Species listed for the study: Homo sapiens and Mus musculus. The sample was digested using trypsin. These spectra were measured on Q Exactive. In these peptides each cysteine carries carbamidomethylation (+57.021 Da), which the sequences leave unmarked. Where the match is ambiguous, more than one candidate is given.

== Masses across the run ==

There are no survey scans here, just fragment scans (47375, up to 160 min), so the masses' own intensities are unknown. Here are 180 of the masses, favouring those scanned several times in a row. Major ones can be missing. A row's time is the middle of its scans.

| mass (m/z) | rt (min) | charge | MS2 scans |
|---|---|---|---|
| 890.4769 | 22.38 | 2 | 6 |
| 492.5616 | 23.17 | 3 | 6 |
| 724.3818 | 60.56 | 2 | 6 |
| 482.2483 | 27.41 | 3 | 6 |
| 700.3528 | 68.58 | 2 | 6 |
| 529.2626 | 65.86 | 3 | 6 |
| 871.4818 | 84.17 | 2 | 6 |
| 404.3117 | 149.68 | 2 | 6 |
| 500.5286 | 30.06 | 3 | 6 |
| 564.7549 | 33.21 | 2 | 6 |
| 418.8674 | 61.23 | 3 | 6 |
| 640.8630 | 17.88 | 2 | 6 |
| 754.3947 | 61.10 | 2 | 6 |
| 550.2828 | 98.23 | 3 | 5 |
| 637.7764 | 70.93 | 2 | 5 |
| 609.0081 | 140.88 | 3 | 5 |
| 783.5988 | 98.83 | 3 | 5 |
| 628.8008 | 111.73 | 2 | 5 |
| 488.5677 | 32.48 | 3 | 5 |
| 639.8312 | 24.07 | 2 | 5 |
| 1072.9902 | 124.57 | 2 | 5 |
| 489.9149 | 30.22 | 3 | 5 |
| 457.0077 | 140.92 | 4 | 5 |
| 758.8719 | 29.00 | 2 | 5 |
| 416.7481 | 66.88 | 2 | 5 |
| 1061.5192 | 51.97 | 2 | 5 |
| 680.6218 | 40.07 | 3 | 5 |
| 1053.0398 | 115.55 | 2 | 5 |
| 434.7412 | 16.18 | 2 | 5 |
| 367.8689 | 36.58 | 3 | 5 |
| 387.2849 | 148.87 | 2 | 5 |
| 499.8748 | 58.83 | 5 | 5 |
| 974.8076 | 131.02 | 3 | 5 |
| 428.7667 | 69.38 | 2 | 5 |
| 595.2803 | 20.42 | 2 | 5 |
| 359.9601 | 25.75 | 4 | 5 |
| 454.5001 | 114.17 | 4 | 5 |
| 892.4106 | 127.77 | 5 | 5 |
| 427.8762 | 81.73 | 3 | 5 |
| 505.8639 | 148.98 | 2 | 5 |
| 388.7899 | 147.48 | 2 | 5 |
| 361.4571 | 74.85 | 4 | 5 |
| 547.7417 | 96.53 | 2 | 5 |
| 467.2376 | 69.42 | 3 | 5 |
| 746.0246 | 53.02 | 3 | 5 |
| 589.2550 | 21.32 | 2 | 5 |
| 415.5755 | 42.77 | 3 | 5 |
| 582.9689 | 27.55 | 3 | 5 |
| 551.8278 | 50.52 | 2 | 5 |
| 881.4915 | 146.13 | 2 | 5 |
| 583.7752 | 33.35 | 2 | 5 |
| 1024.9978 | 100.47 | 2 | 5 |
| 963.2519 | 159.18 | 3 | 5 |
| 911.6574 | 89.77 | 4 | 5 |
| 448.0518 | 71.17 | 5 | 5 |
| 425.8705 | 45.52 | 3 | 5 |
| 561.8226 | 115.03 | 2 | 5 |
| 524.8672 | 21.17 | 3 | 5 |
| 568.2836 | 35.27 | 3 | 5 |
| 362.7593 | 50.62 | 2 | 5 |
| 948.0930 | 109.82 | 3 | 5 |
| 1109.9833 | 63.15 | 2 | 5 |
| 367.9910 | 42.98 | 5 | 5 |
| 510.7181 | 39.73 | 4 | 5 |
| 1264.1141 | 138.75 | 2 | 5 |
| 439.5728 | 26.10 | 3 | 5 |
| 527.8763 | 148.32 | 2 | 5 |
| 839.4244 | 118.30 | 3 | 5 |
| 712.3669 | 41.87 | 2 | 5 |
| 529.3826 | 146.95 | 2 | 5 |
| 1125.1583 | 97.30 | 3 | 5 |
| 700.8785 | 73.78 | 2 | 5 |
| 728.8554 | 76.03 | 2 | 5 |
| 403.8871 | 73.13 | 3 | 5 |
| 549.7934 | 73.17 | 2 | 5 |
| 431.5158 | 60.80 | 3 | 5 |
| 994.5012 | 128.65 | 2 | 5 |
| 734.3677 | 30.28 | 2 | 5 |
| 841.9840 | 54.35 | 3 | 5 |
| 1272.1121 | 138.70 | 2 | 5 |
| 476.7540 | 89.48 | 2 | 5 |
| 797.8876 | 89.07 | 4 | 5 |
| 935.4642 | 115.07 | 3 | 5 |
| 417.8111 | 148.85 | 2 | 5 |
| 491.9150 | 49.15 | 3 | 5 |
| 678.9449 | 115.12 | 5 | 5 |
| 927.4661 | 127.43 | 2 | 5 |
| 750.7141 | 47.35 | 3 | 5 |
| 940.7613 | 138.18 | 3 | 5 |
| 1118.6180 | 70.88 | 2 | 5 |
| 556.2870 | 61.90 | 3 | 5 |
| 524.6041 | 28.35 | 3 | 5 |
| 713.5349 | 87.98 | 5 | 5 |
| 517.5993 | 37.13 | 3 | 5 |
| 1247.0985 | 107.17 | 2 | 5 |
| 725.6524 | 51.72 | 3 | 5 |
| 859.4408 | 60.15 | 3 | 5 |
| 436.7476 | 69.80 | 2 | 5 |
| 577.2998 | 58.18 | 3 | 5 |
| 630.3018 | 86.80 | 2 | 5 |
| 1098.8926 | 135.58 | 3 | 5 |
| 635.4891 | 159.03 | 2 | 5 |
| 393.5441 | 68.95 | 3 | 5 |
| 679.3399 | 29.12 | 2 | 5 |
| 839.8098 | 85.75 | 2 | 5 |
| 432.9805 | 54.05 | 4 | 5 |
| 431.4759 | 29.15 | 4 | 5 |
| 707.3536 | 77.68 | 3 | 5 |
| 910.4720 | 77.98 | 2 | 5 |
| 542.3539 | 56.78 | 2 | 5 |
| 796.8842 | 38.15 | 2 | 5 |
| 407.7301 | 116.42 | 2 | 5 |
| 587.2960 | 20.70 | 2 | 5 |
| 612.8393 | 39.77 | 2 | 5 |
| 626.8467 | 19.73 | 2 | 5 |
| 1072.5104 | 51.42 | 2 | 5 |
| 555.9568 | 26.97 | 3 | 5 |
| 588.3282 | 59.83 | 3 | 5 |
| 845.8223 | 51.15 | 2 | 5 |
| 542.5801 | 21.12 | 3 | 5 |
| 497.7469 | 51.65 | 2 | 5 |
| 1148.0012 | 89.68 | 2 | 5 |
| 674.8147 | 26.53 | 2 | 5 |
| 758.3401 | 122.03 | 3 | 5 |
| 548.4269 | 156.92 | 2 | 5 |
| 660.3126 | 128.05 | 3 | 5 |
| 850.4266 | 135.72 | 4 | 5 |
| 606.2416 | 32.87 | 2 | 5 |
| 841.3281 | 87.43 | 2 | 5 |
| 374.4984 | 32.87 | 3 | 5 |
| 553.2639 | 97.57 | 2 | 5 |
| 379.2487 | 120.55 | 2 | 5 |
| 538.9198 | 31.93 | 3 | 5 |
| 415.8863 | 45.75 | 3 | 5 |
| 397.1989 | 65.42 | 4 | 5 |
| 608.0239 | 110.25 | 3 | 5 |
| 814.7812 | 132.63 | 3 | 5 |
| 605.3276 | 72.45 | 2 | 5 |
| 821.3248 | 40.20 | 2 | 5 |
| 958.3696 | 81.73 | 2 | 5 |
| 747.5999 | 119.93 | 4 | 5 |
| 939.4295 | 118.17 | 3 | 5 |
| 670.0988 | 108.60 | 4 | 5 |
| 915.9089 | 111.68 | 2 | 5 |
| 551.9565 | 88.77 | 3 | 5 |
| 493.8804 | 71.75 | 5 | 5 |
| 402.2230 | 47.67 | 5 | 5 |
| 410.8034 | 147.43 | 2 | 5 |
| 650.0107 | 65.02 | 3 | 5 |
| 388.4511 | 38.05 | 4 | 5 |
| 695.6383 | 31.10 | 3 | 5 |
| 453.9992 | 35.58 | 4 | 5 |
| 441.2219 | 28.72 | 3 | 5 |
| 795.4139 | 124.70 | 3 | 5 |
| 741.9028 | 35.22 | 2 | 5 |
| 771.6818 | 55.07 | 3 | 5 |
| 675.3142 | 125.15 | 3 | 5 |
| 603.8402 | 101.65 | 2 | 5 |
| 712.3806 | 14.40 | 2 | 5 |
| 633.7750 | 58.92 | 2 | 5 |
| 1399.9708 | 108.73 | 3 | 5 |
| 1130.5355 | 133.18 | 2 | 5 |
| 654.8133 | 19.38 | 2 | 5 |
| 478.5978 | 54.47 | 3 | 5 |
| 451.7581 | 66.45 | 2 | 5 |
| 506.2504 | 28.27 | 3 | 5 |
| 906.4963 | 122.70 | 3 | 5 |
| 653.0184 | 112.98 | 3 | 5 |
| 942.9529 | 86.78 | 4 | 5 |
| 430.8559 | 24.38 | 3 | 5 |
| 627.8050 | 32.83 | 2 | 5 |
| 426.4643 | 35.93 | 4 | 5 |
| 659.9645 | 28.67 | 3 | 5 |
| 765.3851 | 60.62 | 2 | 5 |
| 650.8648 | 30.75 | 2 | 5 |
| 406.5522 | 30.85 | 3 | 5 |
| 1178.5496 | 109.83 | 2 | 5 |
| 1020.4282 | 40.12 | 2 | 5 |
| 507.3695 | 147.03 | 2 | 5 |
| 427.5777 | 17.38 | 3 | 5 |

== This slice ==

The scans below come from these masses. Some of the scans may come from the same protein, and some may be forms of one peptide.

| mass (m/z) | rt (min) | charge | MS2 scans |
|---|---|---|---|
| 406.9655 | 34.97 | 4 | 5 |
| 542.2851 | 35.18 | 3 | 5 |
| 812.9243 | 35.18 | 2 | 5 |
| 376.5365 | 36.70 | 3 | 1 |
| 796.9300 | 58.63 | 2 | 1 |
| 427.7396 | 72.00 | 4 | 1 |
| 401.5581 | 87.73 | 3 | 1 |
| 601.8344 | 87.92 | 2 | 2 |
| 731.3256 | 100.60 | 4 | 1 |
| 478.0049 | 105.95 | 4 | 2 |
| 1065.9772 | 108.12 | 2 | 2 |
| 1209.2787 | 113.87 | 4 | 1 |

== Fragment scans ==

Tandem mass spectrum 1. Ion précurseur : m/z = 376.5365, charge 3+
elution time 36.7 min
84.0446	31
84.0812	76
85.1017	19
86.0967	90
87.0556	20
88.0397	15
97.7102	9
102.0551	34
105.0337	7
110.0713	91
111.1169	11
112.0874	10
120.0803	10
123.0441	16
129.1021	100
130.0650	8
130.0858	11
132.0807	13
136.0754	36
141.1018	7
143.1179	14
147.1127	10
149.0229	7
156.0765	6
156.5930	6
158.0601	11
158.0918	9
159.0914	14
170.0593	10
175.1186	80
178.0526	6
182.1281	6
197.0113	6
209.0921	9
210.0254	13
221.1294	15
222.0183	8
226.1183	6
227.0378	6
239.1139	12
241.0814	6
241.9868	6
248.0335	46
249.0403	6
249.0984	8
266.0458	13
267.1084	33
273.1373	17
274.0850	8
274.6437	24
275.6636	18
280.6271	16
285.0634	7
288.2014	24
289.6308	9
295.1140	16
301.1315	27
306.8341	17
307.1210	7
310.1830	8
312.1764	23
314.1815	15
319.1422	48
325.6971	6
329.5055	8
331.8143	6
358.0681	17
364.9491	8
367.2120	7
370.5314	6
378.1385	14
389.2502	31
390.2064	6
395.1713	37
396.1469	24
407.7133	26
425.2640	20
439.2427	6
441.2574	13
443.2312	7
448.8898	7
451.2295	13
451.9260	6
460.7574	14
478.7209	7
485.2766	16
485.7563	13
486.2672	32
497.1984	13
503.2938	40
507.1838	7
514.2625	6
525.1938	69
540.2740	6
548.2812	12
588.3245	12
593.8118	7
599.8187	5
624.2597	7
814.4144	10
Leading candidate: NKAPEYLHR 0.99
Protein: Ras GTPase-activating protein-binding protein 2 (G3BP2, Q9UN86, Homo sapiens)
Peak identities: 175.12: y1 +R; 312.18: y2 +H; 156.59: y2²⁺; 425.26: y3 +L; 588.32: y4 +Y; 814.41: y6 +PE; 407.71: y6²⁺; 443.23: y7²⁺ +A; 314.18: b3 +NKA; 540.27: b5 +PE; 158.09: y1-NH3; 226.12: b2-NH3; 87.06: a1; 370.53: prec-H2O³⁺; 84.04: imm. E-H2O; 84.08: imm. K-NH3; 86.10: imm. L/I; 102.06: imm. E; 110.07: imm. H; 112.09: imm. R-NH3; 136.08: imm. Y

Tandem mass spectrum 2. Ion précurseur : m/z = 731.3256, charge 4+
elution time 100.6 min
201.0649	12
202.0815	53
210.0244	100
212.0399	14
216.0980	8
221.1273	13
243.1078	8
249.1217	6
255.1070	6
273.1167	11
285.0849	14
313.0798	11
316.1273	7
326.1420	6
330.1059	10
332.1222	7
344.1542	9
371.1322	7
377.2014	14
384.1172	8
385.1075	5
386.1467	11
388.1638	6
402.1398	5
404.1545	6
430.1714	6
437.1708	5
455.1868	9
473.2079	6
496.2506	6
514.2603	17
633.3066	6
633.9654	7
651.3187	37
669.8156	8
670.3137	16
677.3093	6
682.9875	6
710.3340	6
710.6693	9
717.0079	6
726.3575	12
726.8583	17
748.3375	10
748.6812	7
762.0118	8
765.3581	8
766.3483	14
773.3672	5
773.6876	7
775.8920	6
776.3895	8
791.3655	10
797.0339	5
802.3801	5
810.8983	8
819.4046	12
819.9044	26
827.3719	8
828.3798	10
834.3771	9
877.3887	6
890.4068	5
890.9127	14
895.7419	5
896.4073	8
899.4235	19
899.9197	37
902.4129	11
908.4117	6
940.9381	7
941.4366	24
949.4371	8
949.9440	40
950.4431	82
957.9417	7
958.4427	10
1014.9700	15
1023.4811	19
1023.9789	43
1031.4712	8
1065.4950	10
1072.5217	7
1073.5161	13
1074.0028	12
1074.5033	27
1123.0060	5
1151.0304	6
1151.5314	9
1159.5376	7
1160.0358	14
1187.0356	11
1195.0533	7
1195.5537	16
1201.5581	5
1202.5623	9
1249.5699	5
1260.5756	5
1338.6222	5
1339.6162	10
Leading candidate: no confident match

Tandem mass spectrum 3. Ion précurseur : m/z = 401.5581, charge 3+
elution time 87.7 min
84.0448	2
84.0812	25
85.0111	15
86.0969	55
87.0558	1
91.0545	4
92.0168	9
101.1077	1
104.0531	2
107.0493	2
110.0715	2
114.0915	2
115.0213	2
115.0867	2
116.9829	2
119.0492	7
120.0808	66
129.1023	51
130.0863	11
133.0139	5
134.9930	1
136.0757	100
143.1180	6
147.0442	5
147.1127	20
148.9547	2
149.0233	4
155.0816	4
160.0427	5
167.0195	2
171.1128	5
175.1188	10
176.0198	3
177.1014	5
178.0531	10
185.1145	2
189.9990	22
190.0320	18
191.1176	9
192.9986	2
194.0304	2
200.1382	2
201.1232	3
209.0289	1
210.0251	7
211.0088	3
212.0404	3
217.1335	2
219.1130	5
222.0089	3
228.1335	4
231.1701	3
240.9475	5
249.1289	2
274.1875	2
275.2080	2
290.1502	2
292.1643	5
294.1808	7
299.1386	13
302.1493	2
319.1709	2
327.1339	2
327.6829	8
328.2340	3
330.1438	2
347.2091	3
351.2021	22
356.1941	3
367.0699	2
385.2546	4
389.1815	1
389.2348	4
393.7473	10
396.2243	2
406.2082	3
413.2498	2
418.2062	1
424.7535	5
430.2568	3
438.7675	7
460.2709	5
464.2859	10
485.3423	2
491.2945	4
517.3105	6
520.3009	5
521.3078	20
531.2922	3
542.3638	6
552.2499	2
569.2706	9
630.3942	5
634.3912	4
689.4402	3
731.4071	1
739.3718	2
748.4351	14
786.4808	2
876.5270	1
Leading candidate: YYKNIGLGFK 0.99
Protein: Small ribosomal subunit protein uS17 (RPS11, P62280, Homo sapiens)
Peak identities: 147.11: y1 +K; 294.18: y2 +F; 351.20: y3 +G; 464.29: y4 +L; 521.31: y5 +G; 634.39: y6 +I; 748.44: y7 +N; 876.53: y8 +K; 438.77: y8²⁺; 520.30: y9²⁺ +Y; 327.13: b2 +YY; 569.27: b4 +KN; 739.37: b6 +IG; 129.10: y1-H2O; 130.09: y1-NH3; 731.41: y7-NH3; 430.26: y8-NH3²⁺; 219.11: b3-H2O²⁺; 552.25: b4-NH3; 299.14: a2; 143.12: internal IG-CO; 171.11: internal IG; 200.14: internal NI-CO; 228.13: internal NI; 292.16: internal YK; 406.21: internal YKN; 413.25: internal KNIG; 84.08: imm. K-NH3; 86.10: imm. L/I; 87.06: imm. N; 101.11: imm. K; 120.08: imm. F; 136.08: imm. Y

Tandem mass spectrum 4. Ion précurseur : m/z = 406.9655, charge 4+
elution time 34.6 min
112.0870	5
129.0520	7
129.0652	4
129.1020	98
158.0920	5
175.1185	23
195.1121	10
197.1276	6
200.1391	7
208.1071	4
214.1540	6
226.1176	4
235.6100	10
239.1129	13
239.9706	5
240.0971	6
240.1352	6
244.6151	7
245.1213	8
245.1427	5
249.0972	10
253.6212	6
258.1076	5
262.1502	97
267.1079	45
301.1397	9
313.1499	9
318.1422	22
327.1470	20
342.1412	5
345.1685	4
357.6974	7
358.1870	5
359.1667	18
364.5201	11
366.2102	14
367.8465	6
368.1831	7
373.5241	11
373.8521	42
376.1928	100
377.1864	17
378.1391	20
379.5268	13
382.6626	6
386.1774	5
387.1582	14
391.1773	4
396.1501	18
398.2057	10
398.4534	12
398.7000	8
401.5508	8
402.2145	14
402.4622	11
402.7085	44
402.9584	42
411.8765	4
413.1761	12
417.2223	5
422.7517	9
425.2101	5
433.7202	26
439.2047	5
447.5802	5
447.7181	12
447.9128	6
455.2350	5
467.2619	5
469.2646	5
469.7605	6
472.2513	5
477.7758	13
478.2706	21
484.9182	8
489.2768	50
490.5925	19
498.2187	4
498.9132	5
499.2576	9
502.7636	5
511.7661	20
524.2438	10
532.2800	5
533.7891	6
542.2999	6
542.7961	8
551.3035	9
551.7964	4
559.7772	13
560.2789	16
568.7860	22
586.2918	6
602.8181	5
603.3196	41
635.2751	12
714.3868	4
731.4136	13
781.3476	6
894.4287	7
Leading candidate: HQ[Deamidated]EKEQIKNLNSR 0.98
Peak identities: 175.12: y1 +R; 262.15: y2 +S; 376.19: y3 +N; 489.28: y4 +L; 245.14: y4²⁺; 603.32: y5 +N; 731.41: y6 +K; 366.21: y6²⁺; 422.75: y7²⁺ +I; 551.30: y9²⁺ +EQ; 267.11: b2 +HQ[Deamidated]; 396.15: b3 +E; 524.24: b4 +K; 327.15: b5²⁺ +E; 781.35: b6 +Q; 391.18: b6²⁺; 894.43: b7 +I; 447.72: b7²⁺; 511.77: b8²⁺ +K; 568.79: b9²⁺ +N; 379.53: b9³⁺; 417.22: b10³⁺ +L; 455.24: b11³⁺ +N; 158.09: y1-NH3; 245.12: y2-NH3; 359.17: y3-NH3; 472.25: y4-NH3; 586.29: y5-NH3; 714.39: y6-NH3; 357.70: y6-NH3²⁺; 477.78: y8-H2O²⁺; 478.27: y8-NH3²⁺; 542.30: y9-H2O²⁺; 249.10: b2-H2O; 378.14: b3-H2O; 253.62: b4-H2O²⁺; 635.28: b5-H2O; 318.14: b5-H2O²⁺; 382.66: b6-NH3²⁺; 439.20: b7-NH3²⁺; 502.76: b8-H2O²⁺; 559.78: b9-H2O²⁺; 560.28: b9-NH3²⁺; 239.11: a2; 402.46: prec-H2O⁴⁺; 402.71: prec-NH3⁴⁺; 240.10: internal EQ-H2O; 258.11: internal EQ; 112.09: imm. R-NH3; 402.96: prec-NH3⁴⁺ 13C

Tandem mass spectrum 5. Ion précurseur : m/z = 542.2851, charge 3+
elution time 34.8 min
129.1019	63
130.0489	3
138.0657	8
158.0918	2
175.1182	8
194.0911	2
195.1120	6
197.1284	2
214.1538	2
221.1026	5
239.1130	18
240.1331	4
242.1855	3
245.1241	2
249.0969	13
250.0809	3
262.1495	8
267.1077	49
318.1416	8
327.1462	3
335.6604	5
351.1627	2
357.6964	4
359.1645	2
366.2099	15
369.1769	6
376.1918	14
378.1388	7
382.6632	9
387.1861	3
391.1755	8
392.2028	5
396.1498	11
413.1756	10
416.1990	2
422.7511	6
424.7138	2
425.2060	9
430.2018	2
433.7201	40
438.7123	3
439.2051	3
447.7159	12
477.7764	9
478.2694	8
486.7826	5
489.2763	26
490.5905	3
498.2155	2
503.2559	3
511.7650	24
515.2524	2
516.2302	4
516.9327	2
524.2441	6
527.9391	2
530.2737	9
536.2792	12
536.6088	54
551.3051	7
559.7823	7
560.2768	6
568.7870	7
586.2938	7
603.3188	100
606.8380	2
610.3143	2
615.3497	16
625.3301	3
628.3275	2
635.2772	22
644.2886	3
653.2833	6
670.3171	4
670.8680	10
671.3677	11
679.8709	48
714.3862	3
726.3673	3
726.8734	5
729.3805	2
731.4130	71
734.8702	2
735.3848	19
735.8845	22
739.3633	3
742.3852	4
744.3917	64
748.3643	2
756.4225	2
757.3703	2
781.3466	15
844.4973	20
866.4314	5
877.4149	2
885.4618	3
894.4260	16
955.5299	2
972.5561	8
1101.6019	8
Same neutral mass as scan 4, in a different charge state and at about the same time. Recurring here: that scan's y2, y3, y4, y5, y6, y6²⁺, y7²⁺ and y9²⁺.
Leading candidate: HQ[Deamidated]EKEQIKNLNSR 0.99
Peak identities: 175.12: y1 +R; 262.15: y2 +S; 376.19: y3 +N; 489.28: y4 +L; 603.32: y5 +N; 731.41: y6 +K; 366.21: y6²⁺; 844.50: y7 +I; 422.75: y7²⁺; 972.56: y8 +Q; 486.78: y8²⁺; 1101.60: y9 +E; 551.31: y9²⁺; 615.35: y10²⁺ +K; 679.87: y11²⁺ +E; 744.39: y12²⁺ +Q[Deamidated]; 267.11: b2 +HQ[Deamidated]; 396.15: b3 +E; 524.24: b4 +K; 653.28: b5 +E; 327.15: b5²⁺; 781.35: b6 +Q; 391.18: b6²⁺; 894.43: b7 +I; 447.72: b7²⁺; 511.77: b8²⁺ +K; 568.79: b9²⁺ +N; 625.33: b10²⁺ +L; 158.09: y1-NH3; 245.12: y2-NH3; 359.16: y3-NH3; 586.29: y5-NH3; 714.39: y6-NH3; 357.70: y6-NH3²⁺; 955.53: y8-NH3; 477.78: y8-H2O²⁺; 478.27: y8-NH3²⁺; 606.84: y10-NH3²⁺; 670.87: y11-H2O²⁺; 735.38: y12-H2O²⁺; 735.88: y12-NH3²⁺; 249.10: b2-H2O; 250.08: b2-NH3; 378.14: b3-H2O; 635.28: b5-H2O; 318.14: b5-H2O²⁺; 382.66: b6-NH3²⁺; 438.71: b7-H2O²⁺; 439.21: b7-NH3²⁺; 503.26: b8-NH3²⁺; 559.78: b9-H2O²⁺; 560.28: b9-NH3²⁺; 239.11: a2; 866.43: a7; 536.28: prec-H2O³⁺; 536.61: prec-NH3³⁺; 242.19: internal IK; 369.18: internal Q[Deamidated]EK-H2O; 387.19: internal Q[Deamidated]EK; 516.23: internal Q[Deamidated]EKE; 671.37: y11-H2O²⁺ 13C

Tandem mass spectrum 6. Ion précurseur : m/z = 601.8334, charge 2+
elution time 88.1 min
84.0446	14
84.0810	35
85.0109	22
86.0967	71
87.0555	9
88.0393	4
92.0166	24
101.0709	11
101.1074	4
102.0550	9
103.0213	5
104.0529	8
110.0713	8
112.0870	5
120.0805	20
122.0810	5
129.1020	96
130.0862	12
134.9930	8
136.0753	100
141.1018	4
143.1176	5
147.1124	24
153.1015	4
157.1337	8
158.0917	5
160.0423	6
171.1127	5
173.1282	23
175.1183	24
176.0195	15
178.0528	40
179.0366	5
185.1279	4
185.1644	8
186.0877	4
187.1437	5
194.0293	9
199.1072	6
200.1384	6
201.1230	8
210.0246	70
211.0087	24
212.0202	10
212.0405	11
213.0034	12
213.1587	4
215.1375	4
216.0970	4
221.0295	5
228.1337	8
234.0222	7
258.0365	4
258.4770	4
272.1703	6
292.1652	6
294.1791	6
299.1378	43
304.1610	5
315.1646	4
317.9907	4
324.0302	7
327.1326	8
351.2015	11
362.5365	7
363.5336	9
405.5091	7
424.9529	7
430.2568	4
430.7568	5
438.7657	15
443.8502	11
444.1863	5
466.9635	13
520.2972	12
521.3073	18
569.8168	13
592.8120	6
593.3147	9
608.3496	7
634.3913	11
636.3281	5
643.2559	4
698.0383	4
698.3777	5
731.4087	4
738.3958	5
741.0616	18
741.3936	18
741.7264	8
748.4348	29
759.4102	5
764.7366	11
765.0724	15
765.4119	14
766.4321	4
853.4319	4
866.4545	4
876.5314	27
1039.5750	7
The same neutral mass as scan 3, at another charge and at about the same time. The peaks in common include that scan's y2, y3, y5, y6, y7, y8, y8²⁺ and y9²⁺.
Leading candidate: YYKNIGLGFK 0.99
Protein: Small ribosomal subunit protein uS17 (RPS11, P62280, Homo sapiens)
Peak identities: 147.11: y1 +K; 294.18: y2 +F; 351.20: y3 +G; 521.31: y5 +GL; 634.39: y6 +I; 748.43: y7 +N; 876.53: y8 +K; 438.77: y8²⁺; 1039.58: y9 +Y; 520.30: y9²⁺; 327.13: b2 +YY; 129.10: y1-H2O; 130.09: y1-NH3; 731.41: y7-NH3; 430.26: y8-NH3²⁺; 299.14: a2; 593.31: prec-NH3²⁺; 228.13: internal GLG; 84.08: imm. K-NH3; 86.10: imm. L/I; 87.06: imm. N; 101.11: imm. K; 120.08: imm. F; 136.08: imm. Y

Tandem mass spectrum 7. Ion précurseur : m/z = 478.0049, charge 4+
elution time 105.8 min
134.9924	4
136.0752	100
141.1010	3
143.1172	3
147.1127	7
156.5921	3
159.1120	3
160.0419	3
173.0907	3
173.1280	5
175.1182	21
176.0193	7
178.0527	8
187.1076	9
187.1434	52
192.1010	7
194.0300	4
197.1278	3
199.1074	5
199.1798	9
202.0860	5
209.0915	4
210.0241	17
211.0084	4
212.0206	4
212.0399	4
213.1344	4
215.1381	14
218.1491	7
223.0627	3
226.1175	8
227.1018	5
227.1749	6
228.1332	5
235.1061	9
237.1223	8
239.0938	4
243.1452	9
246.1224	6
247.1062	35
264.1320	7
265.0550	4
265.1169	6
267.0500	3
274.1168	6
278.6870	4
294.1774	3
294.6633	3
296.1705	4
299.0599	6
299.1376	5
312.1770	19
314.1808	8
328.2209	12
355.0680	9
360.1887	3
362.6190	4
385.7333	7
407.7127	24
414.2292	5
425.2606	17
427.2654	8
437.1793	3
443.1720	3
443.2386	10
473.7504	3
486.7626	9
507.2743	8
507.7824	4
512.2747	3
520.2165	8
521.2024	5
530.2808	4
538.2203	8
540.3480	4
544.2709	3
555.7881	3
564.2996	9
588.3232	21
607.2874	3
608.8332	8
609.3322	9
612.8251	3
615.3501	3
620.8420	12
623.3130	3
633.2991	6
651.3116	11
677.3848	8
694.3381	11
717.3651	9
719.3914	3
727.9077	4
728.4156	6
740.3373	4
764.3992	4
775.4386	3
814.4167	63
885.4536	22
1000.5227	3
Relative to scan 1, this peptide measures about 781.40 Da heavier. Shared peaks include that scan's y1, y2, y2²⁺, y3, y4, y6 and y6²⁺.
Leading candidate: QYYTLLNKAPEYLHR 0.99
Protein: Ras GTPase-activating protein-binding protein 2 (G3BP2, Q9UN86, Homo sapiens)
Peak identities: 175.12: y1 +R; 312.18: y2 +H; 156.59: y2²⁺; 425.26: y3 +L; 213.13: y3²⁺; 588.32: y4 +Y; 294.66: y4²⁺; 717.37: y5 +E; 814.42: y6 +P; 407.71: y6²⁺; 885.45: y7 +A; 507.27: y8²⁺ +K; 564.30: y9²⁺ +N; 620.84: y10²⁺ +L; 414.23: y10³⁺; 677.38: y11²⁺ +L; 727.91: y12²⁺ +T; 555.79: y9-NH3²⁺; 719.39: y12-NH3²⁺; 274.12: b2-H2O; 437.18: b3-H2O; 651.31: b5-H2O; 764.40: b6-H2O; 264.13: a2; 473.75: prec-NH3⁴⁺; 187.14: internal TL-CO; 197.13: internal TL-H2O; 199.11: internal PE-CO; 199.18: internal LL-CO; 209.09: internal PE-H2O; 215.14: internal TL; 227.10: internal PE; 227.17: internal LL; 228.13: internal LN; 237.12: internal YT-CO; 243.15: internal NK; 247.11: internal YT-H2O; 265.12: internal YT; 314.18: internal NKA; 328.22: internal TLL; 427.27: internal LNKA; 136.08: imm. Y; 728.42: y12²⁺ 13C

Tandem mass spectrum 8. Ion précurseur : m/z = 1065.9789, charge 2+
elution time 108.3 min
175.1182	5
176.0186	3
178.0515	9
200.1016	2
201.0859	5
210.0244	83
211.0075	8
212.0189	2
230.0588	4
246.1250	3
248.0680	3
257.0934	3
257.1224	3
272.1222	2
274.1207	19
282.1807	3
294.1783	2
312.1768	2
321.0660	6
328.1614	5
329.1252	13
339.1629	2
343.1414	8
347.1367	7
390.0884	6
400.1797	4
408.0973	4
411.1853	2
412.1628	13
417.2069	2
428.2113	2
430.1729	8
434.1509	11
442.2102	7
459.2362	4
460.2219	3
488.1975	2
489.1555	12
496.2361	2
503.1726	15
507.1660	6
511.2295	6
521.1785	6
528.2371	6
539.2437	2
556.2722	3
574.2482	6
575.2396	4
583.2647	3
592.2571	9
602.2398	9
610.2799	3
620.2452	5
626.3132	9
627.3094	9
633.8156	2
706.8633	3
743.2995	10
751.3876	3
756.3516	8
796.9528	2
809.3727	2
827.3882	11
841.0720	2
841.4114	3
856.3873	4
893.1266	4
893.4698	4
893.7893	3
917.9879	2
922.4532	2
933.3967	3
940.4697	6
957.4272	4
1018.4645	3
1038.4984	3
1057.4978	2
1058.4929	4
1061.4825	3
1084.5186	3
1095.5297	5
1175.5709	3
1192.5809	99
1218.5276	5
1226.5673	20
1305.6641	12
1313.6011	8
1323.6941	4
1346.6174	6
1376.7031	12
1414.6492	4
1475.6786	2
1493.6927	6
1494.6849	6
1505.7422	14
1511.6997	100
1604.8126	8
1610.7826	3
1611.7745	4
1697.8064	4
Leading candidate: LCCSVPTSPATTICSSDKF 0.99
Peak identities: 294.18: y2 +KF; 496.24: y4 +SD; 583.26: y5 +S; 743.30: y6 +C; 856.39: y7 +I; 957.43: y8 +T; 1058.49: y9 +T; 1226.57: y11 +PA; 1313.60: y12 +S; 1414.65: y13 +T; 1511.70: y14 +P; 756.35: y14²⁺; 1610.78: y15 +V; 1697.81: y16 +S; 274.12: b2 +LC; 434.15: b3 +C; 521.18: b4 +S; 620.25: b5 +V; 1493.69: y14-H2O; 1494.68: y14-NH3; 503.17: b4-H2O; 602.24: b5-H2O; 246.13: a2; 592.26: a5; 329.13: internal CSV-H2O; 347.14: internal CSV; 390.09: internal CCS-H2O; 408.10: internal CCS; 507.17: internal CCSV; 1611.77: y15 13C

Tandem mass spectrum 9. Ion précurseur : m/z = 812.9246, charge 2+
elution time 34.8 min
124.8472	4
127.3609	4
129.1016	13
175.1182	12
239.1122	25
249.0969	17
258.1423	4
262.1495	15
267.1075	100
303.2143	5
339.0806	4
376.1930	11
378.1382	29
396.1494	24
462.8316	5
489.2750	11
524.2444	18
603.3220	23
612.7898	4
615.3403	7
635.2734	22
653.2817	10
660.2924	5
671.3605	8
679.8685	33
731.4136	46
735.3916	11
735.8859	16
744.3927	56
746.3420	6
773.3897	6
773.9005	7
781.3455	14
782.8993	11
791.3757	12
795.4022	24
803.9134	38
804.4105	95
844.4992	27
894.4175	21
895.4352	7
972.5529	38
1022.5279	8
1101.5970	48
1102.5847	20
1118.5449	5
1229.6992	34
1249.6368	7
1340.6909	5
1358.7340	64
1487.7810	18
The same neutral mass as scan 5, in a different charge state and at about the same time. Shared peaks include that scan's y5, y6, y7, y8, y9, y10²⁺, y11²⁺ and y12²⁺.
Leading candidate: HQ[Deamidated]EKEQIKNLNSR 0.99
Peak identities: 175.12: y1 +R; 262.15: y2 +S; 376.19: y3 +N; 489.28: y4 +L; 603.32: y5 +N; 731.41: y6 +K; 844.50: y7 +I; 972.55: y8 +Q; 1101.60: y9 +E; 1229.70: y10 +K; 615.34: y10²⁺; 1358.73: y11 +E; 679.87: y11²⁺; 1487.78: y12 +Q[Deamidated]; 744.39: y12²⁺; 267.11: b2 +HQ[Deamidated]; 396.15: b3 +E; 524.24: b4 +K; 653.28: b5 +E; 781.35: b6 +Q; 894.42: b7 +I; 1022.53: b8 +K; 1249.64: b10 +NL; 671.36: y11-NH3²⁺; 735.39: y12-H2O²⁺; 735.89: y12-NH3²⁺; 249.10: b2-H2O; 378.14: b3-H2O; 635.27: b5-H2O; 1118.54: b9-H2O; 239.11: a2; 803.91: prec-H2O²⁺; 804.41: prec-NH3²⁺; 258.14: internal EK

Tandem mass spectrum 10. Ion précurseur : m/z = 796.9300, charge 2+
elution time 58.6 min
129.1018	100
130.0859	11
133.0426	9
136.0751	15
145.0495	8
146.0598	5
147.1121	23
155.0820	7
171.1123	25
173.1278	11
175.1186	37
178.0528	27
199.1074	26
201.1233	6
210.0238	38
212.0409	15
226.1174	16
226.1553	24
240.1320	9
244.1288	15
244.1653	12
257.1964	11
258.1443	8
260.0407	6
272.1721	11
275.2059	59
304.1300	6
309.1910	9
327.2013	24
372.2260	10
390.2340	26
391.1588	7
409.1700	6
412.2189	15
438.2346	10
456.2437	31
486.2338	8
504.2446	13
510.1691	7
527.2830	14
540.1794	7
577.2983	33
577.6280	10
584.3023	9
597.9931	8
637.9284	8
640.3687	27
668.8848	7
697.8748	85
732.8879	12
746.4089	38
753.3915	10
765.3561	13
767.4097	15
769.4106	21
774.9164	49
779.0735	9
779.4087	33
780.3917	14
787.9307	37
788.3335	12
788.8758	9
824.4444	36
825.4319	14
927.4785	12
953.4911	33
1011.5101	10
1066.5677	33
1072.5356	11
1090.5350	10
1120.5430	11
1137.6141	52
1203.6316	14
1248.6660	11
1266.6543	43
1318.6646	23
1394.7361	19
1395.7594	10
Leading candidate: TPKEAIEGTYIDKK 0.99
Protein: Small ribosomal subunit protein uS17 (RPS11, P62280, Homo sapiens)
Peak identities: 147.11: y1 +K; 275.21: y2 +K; 390.23: y3 +D; 824.44: y7; 953.49: y8 +E; 1066.57: y9 +I; 1137.61: y10 +A; 1266.65: y11 +E; 1394.74: y12 +K; 697.87: y12²⁺; 746.41: y13²⁺ +P; 199.11: b2 +TP; 327.20: b3 +K; 456.24: b4 +E; 527.28: b5 +A; 640.37: b6 +I; 769.41: b7 +E; 927.48: b9 +GT; 1090.54: b10 +Y; 1203.63: b11 +I; 1318.66: b12 +D; 129.10: y1-H2O; 130.09: y1-NH3; 257.20: y2-H2O; 372.23: y3-H2O; 1248.67: y11-H2O; 309.19: b3-H2O; 438.23: b4-H2O; 1072.54: b10-H2O; 171.11: a2; 787.93: prec-H2O²⁺; 226.16: internal PK; 240.13: internal KE-H2O; 244.13: internal DK; 258.14: internal KE; 136.08: imm. Y

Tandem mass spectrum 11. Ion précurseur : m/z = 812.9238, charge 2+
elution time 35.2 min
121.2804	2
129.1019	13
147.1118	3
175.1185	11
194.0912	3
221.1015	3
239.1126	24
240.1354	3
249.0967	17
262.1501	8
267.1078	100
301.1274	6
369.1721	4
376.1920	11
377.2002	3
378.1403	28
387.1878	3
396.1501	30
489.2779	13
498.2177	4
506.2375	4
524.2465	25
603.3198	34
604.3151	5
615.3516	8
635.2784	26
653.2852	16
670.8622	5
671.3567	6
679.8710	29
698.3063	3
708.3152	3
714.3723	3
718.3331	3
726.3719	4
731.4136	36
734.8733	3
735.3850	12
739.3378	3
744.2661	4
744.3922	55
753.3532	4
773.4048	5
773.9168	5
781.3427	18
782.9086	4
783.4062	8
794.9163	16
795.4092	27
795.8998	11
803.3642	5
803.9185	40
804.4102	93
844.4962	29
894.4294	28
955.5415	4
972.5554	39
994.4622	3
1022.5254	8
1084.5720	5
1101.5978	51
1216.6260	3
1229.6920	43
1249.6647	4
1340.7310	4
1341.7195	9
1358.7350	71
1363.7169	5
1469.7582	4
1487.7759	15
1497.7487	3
Same neutral mass as scan 4, in a different charge state. Recurring here: that scan's b6, b7, y1, y2, y3, y4, y5 and y6.
Leading candidate: HQ[Deamidated]EKEQIKNLNSR 0.99
Peak identities: 175.12: y1 +R; 262.15: y2 +S; 376.19: y3 +N; 489.28: y4 +L; 603.32: y5 +N; 731.41: y6 +K; 844.50: y7 +I; 972.56: y8 +Q; 1101.60: y9 +E; 1229.69: y10 +K; 615.35: y10²⁺; 1358.74: y11 +E; 679.87: y11²⁺; 1487.78: y12 +Q[Deamidated]; 744.39: y12²⁺; 267.11: b2 +HQ[Deamidated]; 396.15: b3 +E; 524.25: b4 +K; 653.29: b5 +E; 781.34: b6 +Q; 894.43: b7 +I; 1022.53: b8 +K; 1084.57: y9-NH3; 1340.73: y11-H2O; 1341.72: y11-NH3; 670.86: y11-H2O²⁺; 671.36: y11-NH3²⁺; 1469.76: y12-H2O; 735.39: y12-H2O²⁺; 249.10: b2-H2O; 378.14: b3-H2O; 506.24: b4-H2O; 635.28: b5-H2O; 239.11: a2; 753.35: a6; 803.92: prec-H2O²⁺; 804.41: prec-NH3²⁺; 387.19: internal Q[Deamidated]EK

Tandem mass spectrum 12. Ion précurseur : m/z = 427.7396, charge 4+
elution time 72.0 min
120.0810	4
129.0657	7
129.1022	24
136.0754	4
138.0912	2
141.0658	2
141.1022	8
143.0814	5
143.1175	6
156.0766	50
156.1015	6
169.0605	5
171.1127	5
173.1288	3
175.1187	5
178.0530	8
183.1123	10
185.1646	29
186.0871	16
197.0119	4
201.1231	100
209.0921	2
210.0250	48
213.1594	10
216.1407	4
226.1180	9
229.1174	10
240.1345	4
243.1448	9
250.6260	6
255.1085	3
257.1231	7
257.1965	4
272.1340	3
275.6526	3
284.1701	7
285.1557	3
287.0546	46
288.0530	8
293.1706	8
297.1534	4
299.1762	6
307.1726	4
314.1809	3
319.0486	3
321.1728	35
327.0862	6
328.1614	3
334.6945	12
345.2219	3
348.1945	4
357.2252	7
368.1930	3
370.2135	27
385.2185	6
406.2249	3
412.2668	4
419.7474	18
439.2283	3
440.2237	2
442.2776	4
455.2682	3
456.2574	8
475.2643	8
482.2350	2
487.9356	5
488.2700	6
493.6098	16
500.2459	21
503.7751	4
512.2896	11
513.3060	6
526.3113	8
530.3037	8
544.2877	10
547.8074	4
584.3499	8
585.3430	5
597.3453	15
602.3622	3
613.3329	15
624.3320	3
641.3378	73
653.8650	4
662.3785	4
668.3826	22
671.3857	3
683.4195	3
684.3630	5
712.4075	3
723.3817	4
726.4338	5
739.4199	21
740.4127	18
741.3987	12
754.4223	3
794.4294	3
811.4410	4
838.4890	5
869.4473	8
Leading candidate: VAQAARAAAASPPSRQR 0.90
Protein: Uncharacterized protein (Gm9802, Q9D1U8, Mus musculus)
Peak identities: 175.12: y1 +R; 740.41: y6; 171.11: b2 +VA; 597.35: b6; 668.38: b7 +A; 334.69: b7²⁺; 739.42: b8 +A; 723.38: y6-NH3; 143.12: a2

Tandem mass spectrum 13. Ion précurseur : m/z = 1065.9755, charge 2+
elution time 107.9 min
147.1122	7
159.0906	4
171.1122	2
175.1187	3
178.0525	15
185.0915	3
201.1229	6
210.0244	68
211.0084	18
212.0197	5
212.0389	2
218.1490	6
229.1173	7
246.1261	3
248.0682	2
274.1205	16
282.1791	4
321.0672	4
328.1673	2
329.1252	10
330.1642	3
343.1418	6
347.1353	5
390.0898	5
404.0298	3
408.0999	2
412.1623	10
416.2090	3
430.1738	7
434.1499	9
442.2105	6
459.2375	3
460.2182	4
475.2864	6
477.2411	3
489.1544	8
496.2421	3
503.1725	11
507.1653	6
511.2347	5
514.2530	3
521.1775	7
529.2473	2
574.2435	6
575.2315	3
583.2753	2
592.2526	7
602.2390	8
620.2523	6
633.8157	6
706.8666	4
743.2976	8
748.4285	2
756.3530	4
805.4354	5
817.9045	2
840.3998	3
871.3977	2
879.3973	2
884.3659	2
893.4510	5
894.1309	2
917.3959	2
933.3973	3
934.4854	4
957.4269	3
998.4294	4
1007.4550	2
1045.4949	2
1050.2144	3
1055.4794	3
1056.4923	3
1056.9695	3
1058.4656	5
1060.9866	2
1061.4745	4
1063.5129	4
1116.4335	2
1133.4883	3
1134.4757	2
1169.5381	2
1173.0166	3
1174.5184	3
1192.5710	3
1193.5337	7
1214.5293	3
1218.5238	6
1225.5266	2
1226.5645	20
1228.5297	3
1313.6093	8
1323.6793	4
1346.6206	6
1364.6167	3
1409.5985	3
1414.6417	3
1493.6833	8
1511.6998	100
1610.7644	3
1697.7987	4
Same precursor as scan 8 and at about the same time. The peaks in common include scan 8's y8, y11, y12, y13, y14, y14²⁺, y15 and y16.
Leading candidate: LCCSVPTSPATTICSSDKF 0.99
Peak identities: 496.24: y4; 583.28: y5 +S; 743.30: y6 +C; 957.43: y8 +TI; 1058.47: y9 +T; 1226.56: y11 +PA; 1313.61: y12 +S; 1414.64: y13 +T; 1511.70: y14 +P; 756.35: y14²⁺; 1610.76: y15 +V; 1697.80: y16 +S; 274.12: b2 +LC; 434.15: b3 +C; 521.18: b4 +S; 620.25: b5 +V; 1174.52: b11; 1493.68: y14-H2O; 840.40: y16-H2O²⁺; 503.17: b4-H2O; 602.24: b5-H2O; 246.13: a2; 592.25: a5; 1056.97: prec-H2O²⁺; 329.13: internal CSV-H2O; 347.14: internal CSV; 390.09: internal CCS-H2O; 408.10: internal CCS; 507.17: internal CCSV

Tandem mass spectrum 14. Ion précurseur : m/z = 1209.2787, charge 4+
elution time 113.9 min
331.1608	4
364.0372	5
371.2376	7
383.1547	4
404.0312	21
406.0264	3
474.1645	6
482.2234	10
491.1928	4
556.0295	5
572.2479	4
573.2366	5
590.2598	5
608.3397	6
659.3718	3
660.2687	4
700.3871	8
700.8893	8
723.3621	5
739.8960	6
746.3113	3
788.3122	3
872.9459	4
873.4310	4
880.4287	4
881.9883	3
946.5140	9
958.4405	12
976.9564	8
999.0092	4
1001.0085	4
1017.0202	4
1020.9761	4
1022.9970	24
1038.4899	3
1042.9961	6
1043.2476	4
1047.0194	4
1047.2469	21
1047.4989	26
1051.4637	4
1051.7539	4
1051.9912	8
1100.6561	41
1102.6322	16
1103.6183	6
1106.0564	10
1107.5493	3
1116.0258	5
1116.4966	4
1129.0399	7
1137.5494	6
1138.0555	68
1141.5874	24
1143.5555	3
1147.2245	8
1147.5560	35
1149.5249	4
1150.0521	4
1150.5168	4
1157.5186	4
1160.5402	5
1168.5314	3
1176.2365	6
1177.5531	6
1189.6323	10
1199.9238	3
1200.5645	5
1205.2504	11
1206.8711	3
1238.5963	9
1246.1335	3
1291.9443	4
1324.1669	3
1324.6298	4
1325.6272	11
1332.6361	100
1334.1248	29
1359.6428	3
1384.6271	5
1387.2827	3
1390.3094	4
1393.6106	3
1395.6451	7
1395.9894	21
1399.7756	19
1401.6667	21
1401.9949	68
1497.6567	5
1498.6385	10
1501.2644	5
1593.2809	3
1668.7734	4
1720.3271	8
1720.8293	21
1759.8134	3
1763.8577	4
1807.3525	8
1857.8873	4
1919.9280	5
Leading candidate: no reliable match

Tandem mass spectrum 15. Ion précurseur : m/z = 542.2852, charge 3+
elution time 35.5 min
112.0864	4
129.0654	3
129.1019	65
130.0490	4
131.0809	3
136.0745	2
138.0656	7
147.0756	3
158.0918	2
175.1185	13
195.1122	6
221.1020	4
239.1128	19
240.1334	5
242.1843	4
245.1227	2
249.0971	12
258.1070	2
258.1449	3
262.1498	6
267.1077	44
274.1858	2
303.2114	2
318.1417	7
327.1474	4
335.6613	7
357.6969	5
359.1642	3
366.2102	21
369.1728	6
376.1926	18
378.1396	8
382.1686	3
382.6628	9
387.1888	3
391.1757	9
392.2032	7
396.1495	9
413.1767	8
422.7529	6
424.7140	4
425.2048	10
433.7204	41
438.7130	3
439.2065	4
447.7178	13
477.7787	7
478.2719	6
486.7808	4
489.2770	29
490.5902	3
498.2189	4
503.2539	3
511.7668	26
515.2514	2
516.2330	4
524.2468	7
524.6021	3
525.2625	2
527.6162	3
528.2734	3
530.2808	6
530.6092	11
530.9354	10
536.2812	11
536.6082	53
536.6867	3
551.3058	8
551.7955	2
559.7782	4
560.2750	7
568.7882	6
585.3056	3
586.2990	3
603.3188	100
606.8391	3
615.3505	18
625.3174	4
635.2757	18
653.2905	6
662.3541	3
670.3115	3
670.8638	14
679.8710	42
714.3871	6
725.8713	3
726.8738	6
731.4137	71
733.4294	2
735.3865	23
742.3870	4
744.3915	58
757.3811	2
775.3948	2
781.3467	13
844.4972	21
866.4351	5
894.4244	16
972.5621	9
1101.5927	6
The same precursor as scan 5. The peaks in common include that scan's y7²⁺, y8, y8²⁺, y9, y9²⁺, y10²⁺, y11²⁺ and y12²⁺.
Leading candidate: HQ[Deamidated]EKEQIKNLNSR 0.99
Peak identities: 175.12: y1 +R; 262.15: y2 +S; 376.19: y3 +N; 489.28: y4 +L; 603.32: y5 +N; 731.41: y6 +K; 366.21: y6²⁺; 844.50: y7 +I; 422.75: y7²⁺; 972.56: y8 +Q; 486.78: y8²⁺; 1101.59: y9 +E; 551.31: y9²⁺; 615.35: y10²⁺ +K; 679.87: y11²⁺ +E; 744.39: y12²⁺ +Q[Deamidated]; 267.11: b2 +HQ[Deamidated]; 396.15: b3 +E; 524.25: b4 +K; 653.29: b5 +E; 327.15: b5²⁺; 781.35: b6 +Q; 391.18: b6²⁺; 894.42: b7 +I; 447.72: b7²⁺; 511.77: b8²⁺ +K; 568.79: b9²⁺ +N; 725.87: b12²⁺ +LNS; 158.09: y1-NH3; 245.12: y2-NH3; 359.16: y3-NH3; 585.31: y5-H2O; 714.39: y6-NH3; 357.70: y6-NH3²⁺; 477.78: y8-H2O²⁺; 478.27: y8-NH3²⁺; 606.84: y10-NH3²⁺; 670.86: y11-H2O²⁺; 735.39: y12-H2O²⁺; 249.10: b2-H2O; 378.14: b3-H2O; 635.28: b5-H2O; 318.14: b5-H2O²⁺; 382.17: b6-H2O²⁺; 382.66: b6-NH3²⁺; 438.71: b7-H2O²⁺; 439.21: b7-NH3²⁺; 503.25: b8-NH3²⁺; 559.78: b9-H2O²⁺; 560.28: b9-NH3²⁺; 239.11: a2; 866.44: a7; 536.28: prec-H2O³⁺; 536.61: prec-NH3³⁺; 240.13: internal EK-H2O; 242.18: internal IK; 258.11: internal EQ; 258.14: internal EK; 369.17: internal Q[Deamidated]EK-H2O; 387.19: internal Q[Deamidated]EK; 112.09: imm. R-NH3

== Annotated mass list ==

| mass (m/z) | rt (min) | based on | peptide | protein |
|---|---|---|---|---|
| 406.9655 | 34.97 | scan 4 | HQ[Deamidated]EKEQIKNLNSR | - |
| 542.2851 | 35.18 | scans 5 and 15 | HQ[Deamidated]EKEQIKNLNSR | - |
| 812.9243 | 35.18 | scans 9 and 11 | HQ[Deamidated]EKEQIKNLNSR | - |
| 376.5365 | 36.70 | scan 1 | NKAPEYLHR | G3BP2 |
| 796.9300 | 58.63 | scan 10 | TPKEAIEGTYIDKK | RPS11 |
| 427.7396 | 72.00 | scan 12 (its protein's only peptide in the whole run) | VAQAARAAAASPPSRQR | Uncharacterized protein (Q9D1U8) (rests on one peptide) |
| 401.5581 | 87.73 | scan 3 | YYKNIGLGFK | RPS11 |
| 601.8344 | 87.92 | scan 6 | YYKNIGLGFK | RPS11 |
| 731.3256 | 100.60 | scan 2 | unassigned | - |
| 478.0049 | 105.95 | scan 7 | QYYTLLNKAPEYLHR | G3BP2 |
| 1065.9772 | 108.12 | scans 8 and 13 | LCCSVPTSPATTICSSDKF | - |
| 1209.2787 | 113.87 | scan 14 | unassigned | - |

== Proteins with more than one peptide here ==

- Scans 1 and 7: 2 peptides of Ras GTPase-activating protein-binding protein 2 (G3BP2, Q9UN86, Homo sapiens). These scans cover residues 18-32 of its 482 residues.
- Scans 3, 6 and 10: 2 peptides of Small ribosomal subunit protein uS17 (RPS11, P62280, Homo sapiens). These scans cover residues 36-59 of its 158 residues.